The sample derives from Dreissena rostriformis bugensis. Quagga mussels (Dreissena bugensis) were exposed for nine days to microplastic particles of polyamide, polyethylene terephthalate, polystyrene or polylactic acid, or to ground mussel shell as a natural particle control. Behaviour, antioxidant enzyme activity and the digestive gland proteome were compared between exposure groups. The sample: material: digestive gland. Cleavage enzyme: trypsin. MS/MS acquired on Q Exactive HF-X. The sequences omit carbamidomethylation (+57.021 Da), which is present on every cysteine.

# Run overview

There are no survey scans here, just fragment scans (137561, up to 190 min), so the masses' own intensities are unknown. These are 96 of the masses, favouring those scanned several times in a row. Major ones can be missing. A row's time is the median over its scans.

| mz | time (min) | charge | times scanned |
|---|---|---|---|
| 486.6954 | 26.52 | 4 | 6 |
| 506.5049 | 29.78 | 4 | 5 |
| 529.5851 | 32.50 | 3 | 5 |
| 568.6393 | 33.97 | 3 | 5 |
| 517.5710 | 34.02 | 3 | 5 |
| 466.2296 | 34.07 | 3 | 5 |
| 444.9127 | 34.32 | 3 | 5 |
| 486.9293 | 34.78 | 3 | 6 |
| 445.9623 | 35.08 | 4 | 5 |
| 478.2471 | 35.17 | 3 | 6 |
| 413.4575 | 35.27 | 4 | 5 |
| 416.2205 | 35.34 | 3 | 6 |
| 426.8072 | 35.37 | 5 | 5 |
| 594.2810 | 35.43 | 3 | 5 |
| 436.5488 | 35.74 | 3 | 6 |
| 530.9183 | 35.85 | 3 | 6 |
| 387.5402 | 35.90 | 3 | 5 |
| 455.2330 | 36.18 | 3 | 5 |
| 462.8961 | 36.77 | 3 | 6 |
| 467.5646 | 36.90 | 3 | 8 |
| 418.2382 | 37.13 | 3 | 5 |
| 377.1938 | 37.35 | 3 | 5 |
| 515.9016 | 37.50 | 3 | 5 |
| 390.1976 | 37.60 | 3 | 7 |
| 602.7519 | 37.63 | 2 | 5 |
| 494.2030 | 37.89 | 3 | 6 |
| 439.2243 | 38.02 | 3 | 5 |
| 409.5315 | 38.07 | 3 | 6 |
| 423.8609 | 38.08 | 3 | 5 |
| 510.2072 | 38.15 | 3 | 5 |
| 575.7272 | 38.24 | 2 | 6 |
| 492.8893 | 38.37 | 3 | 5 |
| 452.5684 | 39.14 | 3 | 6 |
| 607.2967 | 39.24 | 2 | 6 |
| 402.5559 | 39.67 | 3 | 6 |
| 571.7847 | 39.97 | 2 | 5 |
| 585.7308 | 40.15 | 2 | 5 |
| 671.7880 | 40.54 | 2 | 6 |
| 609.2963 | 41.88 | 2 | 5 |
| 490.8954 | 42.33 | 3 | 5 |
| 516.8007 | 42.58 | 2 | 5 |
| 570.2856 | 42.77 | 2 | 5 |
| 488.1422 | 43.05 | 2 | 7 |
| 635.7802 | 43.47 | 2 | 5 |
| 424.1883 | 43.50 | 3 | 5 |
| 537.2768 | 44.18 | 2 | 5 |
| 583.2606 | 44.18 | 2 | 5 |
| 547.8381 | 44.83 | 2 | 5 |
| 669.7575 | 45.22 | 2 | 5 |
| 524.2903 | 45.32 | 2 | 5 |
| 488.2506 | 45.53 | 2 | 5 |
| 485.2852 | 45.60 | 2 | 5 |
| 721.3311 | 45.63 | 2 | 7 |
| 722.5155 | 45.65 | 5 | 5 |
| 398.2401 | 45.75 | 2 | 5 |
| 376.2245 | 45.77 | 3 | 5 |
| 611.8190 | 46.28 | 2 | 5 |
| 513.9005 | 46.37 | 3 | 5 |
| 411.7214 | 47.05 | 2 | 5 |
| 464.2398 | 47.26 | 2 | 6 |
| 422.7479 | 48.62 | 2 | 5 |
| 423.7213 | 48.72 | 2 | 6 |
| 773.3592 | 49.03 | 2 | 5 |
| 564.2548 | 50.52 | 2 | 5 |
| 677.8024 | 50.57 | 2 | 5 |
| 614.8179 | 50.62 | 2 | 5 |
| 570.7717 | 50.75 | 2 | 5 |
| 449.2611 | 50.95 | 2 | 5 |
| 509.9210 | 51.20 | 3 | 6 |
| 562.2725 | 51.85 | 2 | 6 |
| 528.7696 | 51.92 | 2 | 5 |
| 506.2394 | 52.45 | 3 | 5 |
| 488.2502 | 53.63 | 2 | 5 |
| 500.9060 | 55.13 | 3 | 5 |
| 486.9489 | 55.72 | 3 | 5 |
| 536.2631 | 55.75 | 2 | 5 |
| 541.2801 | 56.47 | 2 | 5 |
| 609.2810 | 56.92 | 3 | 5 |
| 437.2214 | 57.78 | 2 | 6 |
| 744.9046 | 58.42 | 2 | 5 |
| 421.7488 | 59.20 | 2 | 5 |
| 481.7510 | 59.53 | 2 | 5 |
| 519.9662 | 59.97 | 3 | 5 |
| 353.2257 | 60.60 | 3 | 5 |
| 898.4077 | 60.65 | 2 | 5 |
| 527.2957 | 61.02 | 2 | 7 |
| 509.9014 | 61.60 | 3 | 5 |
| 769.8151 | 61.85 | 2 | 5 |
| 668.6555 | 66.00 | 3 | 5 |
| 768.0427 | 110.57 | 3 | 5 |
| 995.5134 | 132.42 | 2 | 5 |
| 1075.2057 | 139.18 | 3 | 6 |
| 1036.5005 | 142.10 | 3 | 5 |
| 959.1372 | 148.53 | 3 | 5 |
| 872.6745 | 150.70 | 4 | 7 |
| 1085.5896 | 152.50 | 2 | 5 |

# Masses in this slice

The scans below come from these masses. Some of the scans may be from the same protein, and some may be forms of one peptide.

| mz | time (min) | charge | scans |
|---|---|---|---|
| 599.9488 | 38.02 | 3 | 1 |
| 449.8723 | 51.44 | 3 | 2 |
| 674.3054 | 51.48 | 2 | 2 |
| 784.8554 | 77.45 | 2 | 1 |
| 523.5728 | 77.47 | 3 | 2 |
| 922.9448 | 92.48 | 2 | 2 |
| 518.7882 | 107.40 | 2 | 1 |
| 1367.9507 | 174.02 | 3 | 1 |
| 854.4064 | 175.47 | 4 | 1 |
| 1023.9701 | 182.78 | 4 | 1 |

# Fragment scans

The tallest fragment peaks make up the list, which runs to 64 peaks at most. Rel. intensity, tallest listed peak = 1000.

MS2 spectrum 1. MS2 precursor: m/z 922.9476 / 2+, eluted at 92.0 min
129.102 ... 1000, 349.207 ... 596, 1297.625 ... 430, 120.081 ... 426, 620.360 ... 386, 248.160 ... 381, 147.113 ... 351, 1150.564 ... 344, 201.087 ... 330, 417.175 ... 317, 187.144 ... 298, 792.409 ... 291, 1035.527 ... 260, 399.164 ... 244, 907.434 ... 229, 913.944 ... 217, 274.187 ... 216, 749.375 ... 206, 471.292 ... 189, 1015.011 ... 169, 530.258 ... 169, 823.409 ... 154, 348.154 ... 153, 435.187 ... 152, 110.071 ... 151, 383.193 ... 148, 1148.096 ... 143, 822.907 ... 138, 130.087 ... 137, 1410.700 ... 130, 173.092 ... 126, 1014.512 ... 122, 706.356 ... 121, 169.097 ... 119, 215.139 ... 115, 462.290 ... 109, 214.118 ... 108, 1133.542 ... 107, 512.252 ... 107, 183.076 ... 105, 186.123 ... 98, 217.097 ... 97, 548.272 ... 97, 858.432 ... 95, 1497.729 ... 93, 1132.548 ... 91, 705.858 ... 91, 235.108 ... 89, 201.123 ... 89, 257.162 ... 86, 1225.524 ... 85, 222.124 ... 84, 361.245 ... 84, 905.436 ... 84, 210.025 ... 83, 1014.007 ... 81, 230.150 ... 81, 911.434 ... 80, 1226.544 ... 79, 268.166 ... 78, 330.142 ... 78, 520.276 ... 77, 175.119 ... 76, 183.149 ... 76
Sequence: EAFSLFDKDGDGTITTK
How sure: very high
From: EF-hand domain-containing protein (DPMN_095612, A0A9D4L871, Dreissena polymorpha)
Peak annotations:
| m/z | ion |
|---|---|
| 120.081 | F immonium |
| 129.102 | y1-H2O |
| 130.087 | y1-NH3 |
| 147.113 | y1 |
| 173.092 | a2 |
| 183.076 | b2-H2O |
| 187.144 | internal TI-CO |
| 201.087 | b2 |
| 201.123 | internal SL |
| 215.139 | internal TI |
| 217.097 | internal FS-H2O |
| 230.150 | y2-H2O |
| 235.108 | internal FS |
| 248.160 | y2 |
| 330.142 | b3-H2O |
| 348.154 | b3 |
| 349.207 | y3 |
| 417.175 | b4-H2O |
| 435.187 | b4 |
| 462.290 | y4 |
| 520.276 | a5 |
| 530.258 | b5-H2O |
| 548.272 | b5 |
| 620.360 | y6 |
| 705.858 | y13^2 |
| 706.356 | y13^2 13C |
| 749.375 | y14^2 |
| 792.409 | y8 |
| 822.907 | y15^2 |
| 823.409 | y15^2 13C |
| 858.432 | y16^2 |
| 907.434 | y9 |
| 913.944 | precursor-H2O^2 |
| 1035.527 | y10 |
| 1132.548 | y11-H2O |
| 1133.542 | y11-NH3 |
| 1150.564 | y11 |
| 1225.524 | b11 |
| 1297.625 | y12 |
| 1410.700 | y13 |
| 1497.729 | y14 |

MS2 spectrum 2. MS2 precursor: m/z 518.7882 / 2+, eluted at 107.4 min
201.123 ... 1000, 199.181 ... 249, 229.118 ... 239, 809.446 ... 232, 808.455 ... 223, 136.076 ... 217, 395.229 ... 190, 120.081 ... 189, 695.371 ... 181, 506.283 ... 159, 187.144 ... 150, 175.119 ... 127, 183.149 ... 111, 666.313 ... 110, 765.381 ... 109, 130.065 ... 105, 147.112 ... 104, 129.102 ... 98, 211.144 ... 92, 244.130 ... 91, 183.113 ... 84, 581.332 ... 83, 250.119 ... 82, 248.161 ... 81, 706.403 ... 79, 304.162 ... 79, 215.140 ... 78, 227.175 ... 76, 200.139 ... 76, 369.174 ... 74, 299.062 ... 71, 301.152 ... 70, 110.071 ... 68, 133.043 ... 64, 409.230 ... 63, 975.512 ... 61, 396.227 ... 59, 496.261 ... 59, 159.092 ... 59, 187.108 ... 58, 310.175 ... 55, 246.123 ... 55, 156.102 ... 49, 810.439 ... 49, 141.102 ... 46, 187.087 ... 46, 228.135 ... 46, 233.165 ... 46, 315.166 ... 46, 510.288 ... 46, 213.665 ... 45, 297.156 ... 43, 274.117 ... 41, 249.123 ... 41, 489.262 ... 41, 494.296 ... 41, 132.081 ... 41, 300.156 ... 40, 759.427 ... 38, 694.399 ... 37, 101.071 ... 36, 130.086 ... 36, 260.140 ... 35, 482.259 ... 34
Sequence: DILNSVFTK
How sure: very high
From: EF-hand domain-containing protein (DPMN_074428, A0A9D3YEZ6, Dreissena polymorpha)
Peak annotations:
| m/z | ion |
|---|---|
| 120.081 | F immonium |
| 129.102 | y1-H2O |
| 130.086 | y1-NH3 |
| 147.112 | y1 |
| 201.123 | a2 |
| 229.118 | b2 |
| 248.161 | y2 |
| 297.156 | internal LNS-H2O |
| 301.152 | internal NSV |
| 315.166 | internal LNS |
| 395.229 | y3 |
| 494.296 | y4 |
| 581.332 | y5 |
| 695.371 | y6 |
| 808.455 | y7 |

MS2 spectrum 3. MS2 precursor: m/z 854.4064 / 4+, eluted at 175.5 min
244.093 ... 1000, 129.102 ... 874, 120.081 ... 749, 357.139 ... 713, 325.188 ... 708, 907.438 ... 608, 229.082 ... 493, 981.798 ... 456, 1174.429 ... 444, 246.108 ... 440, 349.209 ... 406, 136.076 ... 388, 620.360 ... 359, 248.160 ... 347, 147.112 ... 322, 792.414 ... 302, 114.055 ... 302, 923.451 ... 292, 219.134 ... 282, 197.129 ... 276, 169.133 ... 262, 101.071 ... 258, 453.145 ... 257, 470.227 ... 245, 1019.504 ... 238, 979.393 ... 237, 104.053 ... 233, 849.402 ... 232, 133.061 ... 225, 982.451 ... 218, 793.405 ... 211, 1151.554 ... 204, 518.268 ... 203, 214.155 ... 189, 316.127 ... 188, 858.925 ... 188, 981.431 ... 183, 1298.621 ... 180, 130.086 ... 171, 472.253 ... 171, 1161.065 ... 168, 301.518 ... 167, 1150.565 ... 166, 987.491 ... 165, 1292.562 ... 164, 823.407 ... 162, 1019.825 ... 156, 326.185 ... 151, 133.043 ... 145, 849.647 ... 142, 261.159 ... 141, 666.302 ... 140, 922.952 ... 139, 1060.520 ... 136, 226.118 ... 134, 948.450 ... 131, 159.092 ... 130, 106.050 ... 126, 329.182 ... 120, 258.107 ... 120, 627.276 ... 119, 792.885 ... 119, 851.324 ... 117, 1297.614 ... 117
Compared with scan 1, this peptide measures about 1569.72 Da heavier. Shared peaks include scan 1's y1, y2, y3, y6, y8, y9, y11 and y12.
Sequence: (+42.01)-TDHLTDEQIAEFKEAFSLFDKDGDGTITTK
How sure: high
From: a variant or close relative of EF-hand domain-containing protein (DPMN_095612, A0A9D4L871, Dreissena polymorpha)
Peak annotations:
| m/z | ion |
|---|---|
| 101.071 | Q immonium |
| 120.081 | F immonium |
| 129.102 | y1-H2O |
| 130.086 | y1-NH3 |
| 147.112 | y1 |
| 248.160 | y2 |
| 329.182 | internal KEA |
| 349.209 | y3 |
| 518.268 | y10^2 |
| 620.360 | y6 |
| 792.414 | y8 |
| 907.438 | y9 |
| 922.952 | y17^2 |
| 923.451 | y17^2 13C |
| 1060.520 | y19^2 |
| 1150.565 | y11 |
| 1151.554 | y21-H2O^2 |
| 1297.614 | y12 |
| 1298.621 | y12 13C |

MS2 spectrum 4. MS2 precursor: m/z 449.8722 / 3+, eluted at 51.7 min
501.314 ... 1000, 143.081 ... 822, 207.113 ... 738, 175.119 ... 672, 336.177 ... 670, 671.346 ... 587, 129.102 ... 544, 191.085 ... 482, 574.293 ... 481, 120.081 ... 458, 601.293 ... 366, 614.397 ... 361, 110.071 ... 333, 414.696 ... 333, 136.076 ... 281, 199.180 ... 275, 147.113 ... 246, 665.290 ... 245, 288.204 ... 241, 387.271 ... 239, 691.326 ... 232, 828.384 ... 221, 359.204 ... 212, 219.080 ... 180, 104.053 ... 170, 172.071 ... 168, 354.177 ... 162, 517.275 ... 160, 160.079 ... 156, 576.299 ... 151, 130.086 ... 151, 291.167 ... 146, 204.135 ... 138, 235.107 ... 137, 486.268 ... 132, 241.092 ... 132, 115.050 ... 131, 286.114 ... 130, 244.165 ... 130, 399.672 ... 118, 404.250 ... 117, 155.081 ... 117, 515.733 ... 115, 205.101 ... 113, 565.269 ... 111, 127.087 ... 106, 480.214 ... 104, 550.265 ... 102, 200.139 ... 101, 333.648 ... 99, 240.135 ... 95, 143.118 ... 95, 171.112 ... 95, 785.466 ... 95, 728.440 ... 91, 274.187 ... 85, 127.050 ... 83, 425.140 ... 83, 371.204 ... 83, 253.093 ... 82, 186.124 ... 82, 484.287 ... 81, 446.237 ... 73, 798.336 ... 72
Sequence: SMVAMHDGDLSGK
How sure: very high
From: EF-hand domain-containing protein (DPMN_074428, A0A9D3YEZ6, Dreissena polymorpha)
Peak annotations:
| m/z | ion |
|---|---|
| 104.053 | M immonium |
| 110.071 | H immonium |
| 129.102 | y1-H2O |
| 130.086 | y1-NH3 |
| 147.113 | y1 |
| 186.124 | y2-H2O |
| 191.085 | a2 |
| 204.135 | y2 |
| 219.080 | b2 |
| 291.167 | y3 |
| 404.250 | y4 |
| 414.696 | y8^2 |
| 425.140 | internal HDGD |
| 480.214 | y9^2 |
| 515.733 | y10^2 |
| 565.269 | y11^2 |
| 576.299 | y6 |
| 691.326 | y7 |
| 828.384 | y8 |

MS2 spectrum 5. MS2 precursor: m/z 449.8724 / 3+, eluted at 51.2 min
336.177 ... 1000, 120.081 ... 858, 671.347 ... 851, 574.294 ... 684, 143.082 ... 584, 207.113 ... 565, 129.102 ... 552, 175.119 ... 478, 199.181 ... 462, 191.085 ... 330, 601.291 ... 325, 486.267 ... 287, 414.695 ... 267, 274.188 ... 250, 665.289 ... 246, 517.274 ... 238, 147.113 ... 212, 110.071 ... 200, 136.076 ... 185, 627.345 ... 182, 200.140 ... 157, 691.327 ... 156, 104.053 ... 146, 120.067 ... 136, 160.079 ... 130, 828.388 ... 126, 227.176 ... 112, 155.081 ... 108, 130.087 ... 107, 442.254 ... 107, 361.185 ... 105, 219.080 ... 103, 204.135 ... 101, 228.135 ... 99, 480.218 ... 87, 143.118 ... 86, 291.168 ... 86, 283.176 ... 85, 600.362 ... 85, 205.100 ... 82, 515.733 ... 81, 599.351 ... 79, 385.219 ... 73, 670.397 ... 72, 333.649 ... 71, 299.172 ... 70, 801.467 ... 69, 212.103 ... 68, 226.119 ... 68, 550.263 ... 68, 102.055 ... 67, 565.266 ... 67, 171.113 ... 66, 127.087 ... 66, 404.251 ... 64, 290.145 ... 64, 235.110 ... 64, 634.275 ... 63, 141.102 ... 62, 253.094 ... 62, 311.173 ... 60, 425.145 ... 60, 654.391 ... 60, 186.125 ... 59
The same precursor as scan 4 and at about the same time. The peaks in common include scan 4's y3, y4, y7, y8, y8^2, y9^2, y10^2 and y11^2.
Sequence: SMVAMHDGDLSGK
How sure: very high
From: EF-hand domain-containing protein (DPMN_074428, A0A9D3YEZ6, Dreissena polymorpha)
Peak annotations:
| m/z | ion |
|---|---|
| 104.053 | M immonium |
| 110.071 | H immonium |
| 129.102 | y1-H2O |
| 130.087 | y1-NH3 |
| 147.113 | y1 |
| 186.125 | y2-H2O |
| 191.085 | a2 |
| 204.135 | y2 |
| 219.080 | b2 |
| 291.168 | y3 |
| 404.251 | y4 |
| 414.695 | y8^2 |
| 480.218 | y9^2 |
| 515.733 | y10^2 |
| 565.266 | y11^2 |
| 691.327 | y7 |
| 828.388 | y8 |

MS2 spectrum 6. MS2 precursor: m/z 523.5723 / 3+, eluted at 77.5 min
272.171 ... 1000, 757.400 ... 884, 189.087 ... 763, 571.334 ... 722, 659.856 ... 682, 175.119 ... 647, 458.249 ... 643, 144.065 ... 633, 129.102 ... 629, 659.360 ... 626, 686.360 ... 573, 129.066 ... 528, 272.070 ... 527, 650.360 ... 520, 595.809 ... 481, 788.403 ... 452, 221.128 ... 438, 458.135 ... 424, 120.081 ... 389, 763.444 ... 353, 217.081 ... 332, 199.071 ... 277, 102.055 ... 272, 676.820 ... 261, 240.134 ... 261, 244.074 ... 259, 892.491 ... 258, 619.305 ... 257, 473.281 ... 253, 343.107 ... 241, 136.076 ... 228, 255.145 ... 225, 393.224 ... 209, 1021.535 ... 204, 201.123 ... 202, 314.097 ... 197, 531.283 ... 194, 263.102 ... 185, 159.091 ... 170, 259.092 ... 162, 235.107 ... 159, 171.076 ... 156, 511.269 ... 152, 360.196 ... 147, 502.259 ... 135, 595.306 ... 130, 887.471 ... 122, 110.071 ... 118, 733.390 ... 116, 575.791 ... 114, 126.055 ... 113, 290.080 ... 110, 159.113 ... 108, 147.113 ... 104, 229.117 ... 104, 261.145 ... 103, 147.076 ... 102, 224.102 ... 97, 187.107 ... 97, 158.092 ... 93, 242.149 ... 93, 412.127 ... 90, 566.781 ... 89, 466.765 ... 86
Sequence: DTDSEEEIKEAFR
How sure: very high
From: EF-hand domain-containing protein (DPMN_095612, A0A9D4L871, Dreissena polymorpha)
Peak annotations:
| m/z | ion |
|---|---|
| 102.055 | E immonium |
| 120.081 | F immonium |
| 158.092 | y1-NH3 |
| 175.119 | y1 |
| 189.087 | a2 |
| 199.071 | b2-H2O |
| 217.081 | b2 |
| 314.097 | b3-H2O |
| 393.224 | y3 |
| 502.259 | y8-H2O^2 |
| 511.269 | y8^2 |
| 566.781 | y9-H2O^2 |
| 575.791 | y9^2 |
| 619.305 | y10^2 |
| 650.360 | y5 |
| 676.820 | y11^2 |
| 763.444 | y6 |
| 892.491 | y7 |
| 1021.535 | y8 |

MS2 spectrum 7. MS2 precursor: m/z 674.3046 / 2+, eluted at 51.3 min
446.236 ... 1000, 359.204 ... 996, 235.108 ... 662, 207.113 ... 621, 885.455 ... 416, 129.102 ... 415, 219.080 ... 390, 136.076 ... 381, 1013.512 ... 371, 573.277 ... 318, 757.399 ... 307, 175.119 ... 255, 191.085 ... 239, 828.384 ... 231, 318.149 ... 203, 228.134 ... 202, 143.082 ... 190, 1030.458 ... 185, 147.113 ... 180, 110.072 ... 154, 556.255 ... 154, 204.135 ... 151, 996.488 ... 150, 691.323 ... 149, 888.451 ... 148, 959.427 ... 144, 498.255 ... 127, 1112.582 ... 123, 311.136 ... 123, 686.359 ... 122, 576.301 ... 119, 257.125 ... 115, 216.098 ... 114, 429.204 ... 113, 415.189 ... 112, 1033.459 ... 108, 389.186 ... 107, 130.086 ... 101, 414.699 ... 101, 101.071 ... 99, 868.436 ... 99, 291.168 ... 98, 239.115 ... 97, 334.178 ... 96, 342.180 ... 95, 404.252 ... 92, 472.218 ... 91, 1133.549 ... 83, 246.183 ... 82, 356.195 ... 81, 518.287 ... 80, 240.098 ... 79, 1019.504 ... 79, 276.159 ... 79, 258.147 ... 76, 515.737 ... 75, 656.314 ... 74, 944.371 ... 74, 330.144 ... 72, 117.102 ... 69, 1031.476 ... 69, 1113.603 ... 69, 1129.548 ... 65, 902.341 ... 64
Same neutral mass as scan 4, at another charge and at about the same time. The peaks in common include scan 4's y2, y3, y4, y6, y7, y8, y8^2 and y10^2.
Sequence: SMVAMHDGDLSGK
How sure: very high
From: EF-hand domain-containing protein (DPMN_074428, A0A9D3YEZ6, Dreissena polymorpha)
Peak annotations:
| m/z | ion |
|---|---|
| 110.072 | H immonium |
| 129.102 | y1-H2O |
| 130.086 | y1-NH3 |
| 147.113 | y1 |
| 191.085 | a2 |
| 204.135 | y2 |
| 219.080 | b2 |
| 258.147 | internal LSG |
| 291.168 | y3 |
| 318.149 | b3 |
| 389.186 | b4 |
| 404.252 | y4 |
| 414.699 | y8^2 |
| 515.737 | y10^2 |
| 576.301 | y6 |
| 691.323 | y7 |
| 828.384 | y8 |
| 944.371 | b9 |
| 959.427 | y9 |
| 1030.458 | y10 |
| 1129.548 | y11 |

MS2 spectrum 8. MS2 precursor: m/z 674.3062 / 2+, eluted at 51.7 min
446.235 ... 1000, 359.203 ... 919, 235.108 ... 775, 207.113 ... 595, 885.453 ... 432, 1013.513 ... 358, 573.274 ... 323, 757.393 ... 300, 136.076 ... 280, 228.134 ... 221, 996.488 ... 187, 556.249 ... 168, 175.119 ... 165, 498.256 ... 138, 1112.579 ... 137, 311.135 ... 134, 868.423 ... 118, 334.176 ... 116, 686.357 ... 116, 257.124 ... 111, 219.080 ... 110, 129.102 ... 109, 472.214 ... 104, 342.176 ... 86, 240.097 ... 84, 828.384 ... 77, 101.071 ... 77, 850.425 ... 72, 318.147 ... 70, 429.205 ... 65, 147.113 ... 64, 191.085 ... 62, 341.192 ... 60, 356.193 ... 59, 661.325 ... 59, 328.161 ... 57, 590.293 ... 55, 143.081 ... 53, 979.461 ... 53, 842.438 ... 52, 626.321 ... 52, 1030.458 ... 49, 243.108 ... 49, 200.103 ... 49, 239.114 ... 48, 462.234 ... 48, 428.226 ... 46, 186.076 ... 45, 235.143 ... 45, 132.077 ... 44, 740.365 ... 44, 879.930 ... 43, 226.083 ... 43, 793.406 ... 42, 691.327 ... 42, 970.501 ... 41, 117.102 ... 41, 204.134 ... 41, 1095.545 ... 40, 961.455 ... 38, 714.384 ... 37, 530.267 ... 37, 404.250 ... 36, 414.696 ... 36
The same neutral mass as scan 5, in a different charge state and at about the same time. Shared peaks include that scan's b2, y1, y2, y4, y7, y8 and y8^2.
Sequence: SMVAMHDGDLSGK
How sure: high
From: EF-hand domain-containing protein (DPMN_074428, A0A9D3YEZ6, Dreissena polymorpha)
Peak annotations:
| m/z | ion |
|---|---|
| 129.102 | y1-H2O |
| 147.113 | y1 |
| 191.085 | a2 |
| 204.134 | y2 |
| 219.080 | b2 |
| 318.147 | b3 |
| 404.250 | y4 |
| 414.696 | y8^2 |
| 691.327 | y7 |
| 828.384 | y8 |
| 1030.458 | y10 |

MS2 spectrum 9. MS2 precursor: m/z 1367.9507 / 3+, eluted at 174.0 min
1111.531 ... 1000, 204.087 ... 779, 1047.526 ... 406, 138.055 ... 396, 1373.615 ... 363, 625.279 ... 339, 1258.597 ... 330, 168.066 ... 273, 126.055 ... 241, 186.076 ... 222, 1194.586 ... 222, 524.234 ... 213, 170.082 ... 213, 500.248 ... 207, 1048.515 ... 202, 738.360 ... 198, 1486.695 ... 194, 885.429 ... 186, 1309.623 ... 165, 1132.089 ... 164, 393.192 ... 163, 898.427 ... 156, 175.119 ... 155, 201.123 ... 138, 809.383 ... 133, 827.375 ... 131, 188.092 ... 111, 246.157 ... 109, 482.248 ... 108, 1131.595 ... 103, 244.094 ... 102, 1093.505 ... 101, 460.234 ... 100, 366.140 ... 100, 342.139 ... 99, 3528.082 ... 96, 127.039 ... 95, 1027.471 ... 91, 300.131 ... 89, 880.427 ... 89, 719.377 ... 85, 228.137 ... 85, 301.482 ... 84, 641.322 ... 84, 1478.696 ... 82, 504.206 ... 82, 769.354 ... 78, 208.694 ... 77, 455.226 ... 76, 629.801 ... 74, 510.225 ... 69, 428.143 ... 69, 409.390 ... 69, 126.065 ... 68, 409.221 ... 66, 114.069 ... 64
Sequence: SLGQNPTEAELQDM(+15.99)INEVDADGNGTIDFPEFLTMM(+15.99)AR
How sure: high
From: EF-hand domain-containing protein (DPMN_095612, A0A9D4L871, Dreissena polymorpha)
Peak annotations:
| m/z | ion |
|---|---|
| 175.119 | y1 |
| 201.123 | b2 |
| 244.094 | internal QD |
| 246.157 | y2 |
| 300.131 | internal GQN |
| 393.192 | y3 |
| 460.234 | y4-CH4SO |
| 500.248 | b5 |
| 524.234 | y4 |
| 625.279 | y5 |
| 629.801 | y10^2 |
| 738.360 | y6 |
| 809.383 | b8-H2O |
| 827.375 | b8 |
| 880.427 | b9-H2O |
| 885.429 | y7 |
| 898.427 | b9 |
| 1027.471 | b10 |
| 1047.526 | y9-CH4SO |
| 1093.505 | y9-H2O |
| 1111.531 | y9 |
| 1258.597 | y10 |
| 1309.623 | y11-CH4SO |
| 1373.615 | y11 |
| 1486.695 | y12 |

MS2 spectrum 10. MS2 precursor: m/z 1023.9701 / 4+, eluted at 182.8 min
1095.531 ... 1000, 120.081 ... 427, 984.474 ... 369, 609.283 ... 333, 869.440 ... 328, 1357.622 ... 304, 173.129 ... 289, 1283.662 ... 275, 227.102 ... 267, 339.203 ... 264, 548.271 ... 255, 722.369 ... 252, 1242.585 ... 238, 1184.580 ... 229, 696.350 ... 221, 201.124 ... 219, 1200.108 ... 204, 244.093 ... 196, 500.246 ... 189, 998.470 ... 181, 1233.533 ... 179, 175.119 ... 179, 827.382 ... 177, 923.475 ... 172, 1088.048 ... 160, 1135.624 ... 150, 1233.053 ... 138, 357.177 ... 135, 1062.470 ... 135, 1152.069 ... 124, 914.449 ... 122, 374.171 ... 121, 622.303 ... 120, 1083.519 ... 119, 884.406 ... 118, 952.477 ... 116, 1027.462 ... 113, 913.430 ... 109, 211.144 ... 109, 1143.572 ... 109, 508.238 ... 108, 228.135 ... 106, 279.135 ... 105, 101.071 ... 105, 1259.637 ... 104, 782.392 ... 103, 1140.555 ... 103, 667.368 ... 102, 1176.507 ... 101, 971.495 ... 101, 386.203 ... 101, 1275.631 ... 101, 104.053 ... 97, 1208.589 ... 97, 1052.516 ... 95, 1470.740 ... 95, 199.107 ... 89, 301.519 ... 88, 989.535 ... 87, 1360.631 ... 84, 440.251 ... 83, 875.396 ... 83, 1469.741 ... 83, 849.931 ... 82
Sequence: SLGQNPTEAELQDMINEVDADGN(-17.03)GTIDFTEFLHMMAR
How sure: very low
From: a variant or close relative of EF-hand domain-containing protein (DPMN_095612, A0A9D4L871, Dreissena polymorpha), if the peptide is right
Peak annotations:
| m/z | ion |
|---|---|
| 101.071 | Q immonium |
| 104.053 | M immonium |
| 120.081 | F immonium |
| 173.129 | a2 |
| 175.119 | y1 |
| 201.124 | b2 |
| 244.093 | internal ADG |
| 357.177 | internal LQD |
| 386.203 | b4 |
| 500.246 | b5 |
| 508.238 | y4 |
| 827.382 | b8 |
| 1027.462 | b10 |
| 1062.470 | y19^2 |
| 1140.555 | b11 |
| 1176.507 | y21^2 |
| 1233.533 | y22^2 |

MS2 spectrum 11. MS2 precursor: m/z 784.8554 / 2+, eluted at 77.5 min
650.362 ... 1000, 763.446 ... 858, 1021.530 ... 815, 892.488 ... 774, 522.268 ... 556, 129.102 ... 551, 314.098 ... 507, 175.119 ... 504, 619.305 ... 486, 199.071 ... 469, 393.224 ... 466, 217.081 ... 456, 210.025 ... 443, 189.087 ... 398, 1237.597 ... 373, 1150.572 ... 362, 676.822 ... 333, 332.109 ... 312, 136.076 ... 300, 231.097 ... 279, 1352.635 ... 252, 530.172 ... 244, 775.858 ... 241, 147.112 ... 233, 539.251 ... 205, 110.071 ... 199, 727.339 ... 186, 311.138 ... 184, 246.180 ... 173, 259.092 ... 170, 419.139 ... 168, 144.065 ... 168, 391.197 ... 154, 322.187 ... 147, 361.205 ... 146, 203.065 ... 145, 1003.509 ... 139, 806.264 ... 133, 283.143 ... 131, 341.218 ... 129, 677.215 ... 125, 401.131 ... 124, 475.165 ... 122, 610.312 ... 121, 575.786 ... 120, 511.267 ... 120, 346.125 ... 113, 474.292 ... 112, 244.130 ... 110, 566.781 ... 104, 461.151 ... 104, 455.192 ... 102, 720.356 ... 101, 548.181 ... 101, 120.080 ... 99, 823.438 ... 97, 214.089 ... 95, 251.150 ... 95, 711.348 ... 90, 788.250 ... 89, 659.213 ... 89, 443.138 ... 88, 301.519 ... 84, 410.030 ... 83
Same neutral mass as scan 6, in a different charge state and at about the same time. Shared peaks include scan 6's y5, y6, y7, y8, y8^2, y9^2, y10^2 and y11^2.
Sequence: DTDSEEEIKEAFR
How sure: very high
From: EF-hand domain-containing protein (DPMN_095612, A0A9D4L871, Dreissena polymorpha)
Peak annotations:
| m/z | ion |
|---|---|
| 120.080 | F immonium |
| 175.119 | y1 |
| 189.087 | a2 |
| 199.071 | b2-H2O |
| 203.065 | internal DS |
| 217.081 | b2 |
| 231.097 | internal EE-CO |
| 259.092 | internal EE |
| 314.098 | b3-H2O |
| 322.187 | y2 |
| 332.109 | b3 |
| 346.125 | internal SEE |
| 393.224 | y3 |
| 401.131 | b4-H2O |
| 419.139 | b4 |
| 461.151 | internal DSEE |
| 475.165 | internal SEEE |
| 511.267 | y8^2 |
| 522.268 | y4 |
| 530.172 | b5-H2O |
| 548.181 | b5 |
| 566.781 | y9-H2O^2 |
| 575.786 | y9^2 |
| 619.305 | y10^2 |
| 650.362 | y5 |
| 659.213 | b6-H2O |
| 676.822 | y11^2 |
| 727.339 | y12^2 |
| 763.446 | y6 |
| 775.858 | precursor-H2O^2 |
| 788.250 | b7-H2O |
| 806.264 | b7 |
| 892.488 | y7 |
| 1003.509 | y8-H2O |
| 1021.530 | y8 |
| 1150.572 | y9 |
| 1237.597 | y10 |
| 1352.635 | y11 |

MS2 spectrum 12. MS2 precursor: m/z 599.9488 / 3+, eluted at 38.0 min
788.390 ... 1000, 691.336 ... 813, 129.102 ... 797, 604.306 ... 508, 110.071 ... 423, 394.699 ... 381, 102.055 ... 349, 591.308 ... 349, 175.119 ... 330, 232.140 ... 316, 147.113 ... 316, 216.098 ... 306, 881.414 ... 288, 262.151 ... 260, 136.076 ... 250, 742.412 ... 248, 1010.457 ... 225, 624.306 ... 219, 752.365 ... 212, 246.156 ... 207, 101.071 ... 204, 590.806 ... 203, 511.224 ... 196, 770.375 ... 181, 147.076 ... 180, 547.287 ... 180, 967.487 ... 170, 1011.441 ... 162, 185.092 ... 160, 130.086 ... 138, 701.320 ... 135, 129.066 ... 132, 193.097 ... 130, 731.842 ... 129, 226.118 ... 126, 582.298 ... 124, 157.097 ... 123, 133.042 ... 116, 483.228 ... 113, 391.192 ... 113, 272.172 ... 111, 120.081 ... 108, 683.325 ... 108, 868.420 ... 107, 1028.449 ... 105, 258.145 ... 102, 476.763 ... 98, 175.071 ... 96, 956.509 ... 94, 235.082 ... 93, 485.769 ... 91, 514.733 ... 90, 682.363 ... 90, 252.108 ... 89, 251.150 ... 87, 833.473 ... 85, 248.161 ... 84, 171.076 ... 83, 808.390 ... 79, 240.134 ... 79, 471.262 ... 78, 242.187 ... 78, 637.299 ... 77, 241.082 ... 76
Sequence: SSQAHLQEEPSGGVESR
How sure: very high
From: Nuclear pore complex protein Nup205 (DPMN_046259, A0A9D4D6I7, Dreissena polymorpha)
Peak annotations:
| m/z | ion |
|---|---|
| 101.071 | Q immonium |
| 102.055 | E immonium |
| 110.071 | H immonium |
| 129.102 | internal GV-CO |
| 147.076 | a2 |
| 157.097 | internal GV |
| 175.071 | b2 |
| 175.119 | y1 |
| 185.092 | internal PS |
| 216.098 | internal SQ |
| 251.150 | internal HL |
| 262.151 | y2 |
| 391.192 | y3 |
| 394.699 | y8^2 |
| 483.228 | a5 |
| 511.224 | b5 |
| 514.733 | y10-H2O^2 |
| 547.287 | y5 |
| 604.306 | y6 |
| 624.306 | b6 |
| 691.336 | y7 |
| 752.365 | b7 |
| 770.375 | y8-H2O |
| 788.390 | y8 |
| 881.414 | b8 |
| 1010.457 | b9 |
| 1028.449 | y10-H2O |

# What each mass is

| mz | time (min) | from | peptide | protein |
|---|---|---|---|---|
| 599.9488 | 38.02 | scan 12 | SSQAHLQEEPSGGVESR | Nuclear pore complex protein Nup205 (A0A9D4D6I7) |
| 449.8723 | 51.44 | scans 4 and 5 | SMVAMHDGDLSGK | EF-hand domain-containing protein (A0A9D3YEZ6) |
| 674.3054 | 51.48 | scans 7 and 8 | SMVAMHDGDLSGK | EF-hand domain-containing protein (A0A9D3YEZ6) |
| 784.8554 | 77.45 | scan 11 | DTDSEEEIKEAFR | EF-hand domain-containing protein (A0A9D4L871) |
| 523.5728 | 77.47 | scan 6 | DTDSEEEIKEAFR | EF-hand domain-containing protein (A0A9D4L871) |
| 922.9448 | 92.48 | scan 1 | EAFSLFDKDGDGTITTK | EF-hand domain-containing protein (A0A9D4L871) |
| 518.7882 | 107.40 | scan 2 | DILNSVFTK | EF-hand domain-containing protein (A0A9D3YEZ6) |
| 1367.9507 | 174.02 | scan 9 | SLGQNPTEAELQDM(+15.99)INEVDADGNGTIDFPEFLTMM(+15.99)AR | EF-hand domain-containing protein (A0A9D4L871) |
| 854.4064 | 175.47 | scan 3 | (+42.01)-TDHLTDEQIAEFKEAFSLFDKDGDGTITTK | a variant or close relative of EF-hand domain-containing protein (A0A9D4L871) |
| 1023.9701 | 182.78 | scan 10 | SLGQNPTEAELQDMINEVDADGN(-17.03)GTIDFTEFLHMMAR (only a guess) | a variant or close relative of EF-hand domain-containing protein (A0A9D4L871), if the peptide is right |

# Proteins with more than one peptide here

- Scans 1, 3, 6, 9 and 11: 4 peptides of EF-hand domain-containing protein (DPMN_095612, A0A9D4L871, Dreissena polymorpha) or of its close relatives. Scan 10 may belong here too.
- Scans 2, 4, 5, 7 and 8: 2 peptides of EF-hand domain-containing protein (DPMN_074428, A0A9D3YEZ6, Dreissena polymorpha). These scans cover residues 173-181 and 197-209 of its 317 residues.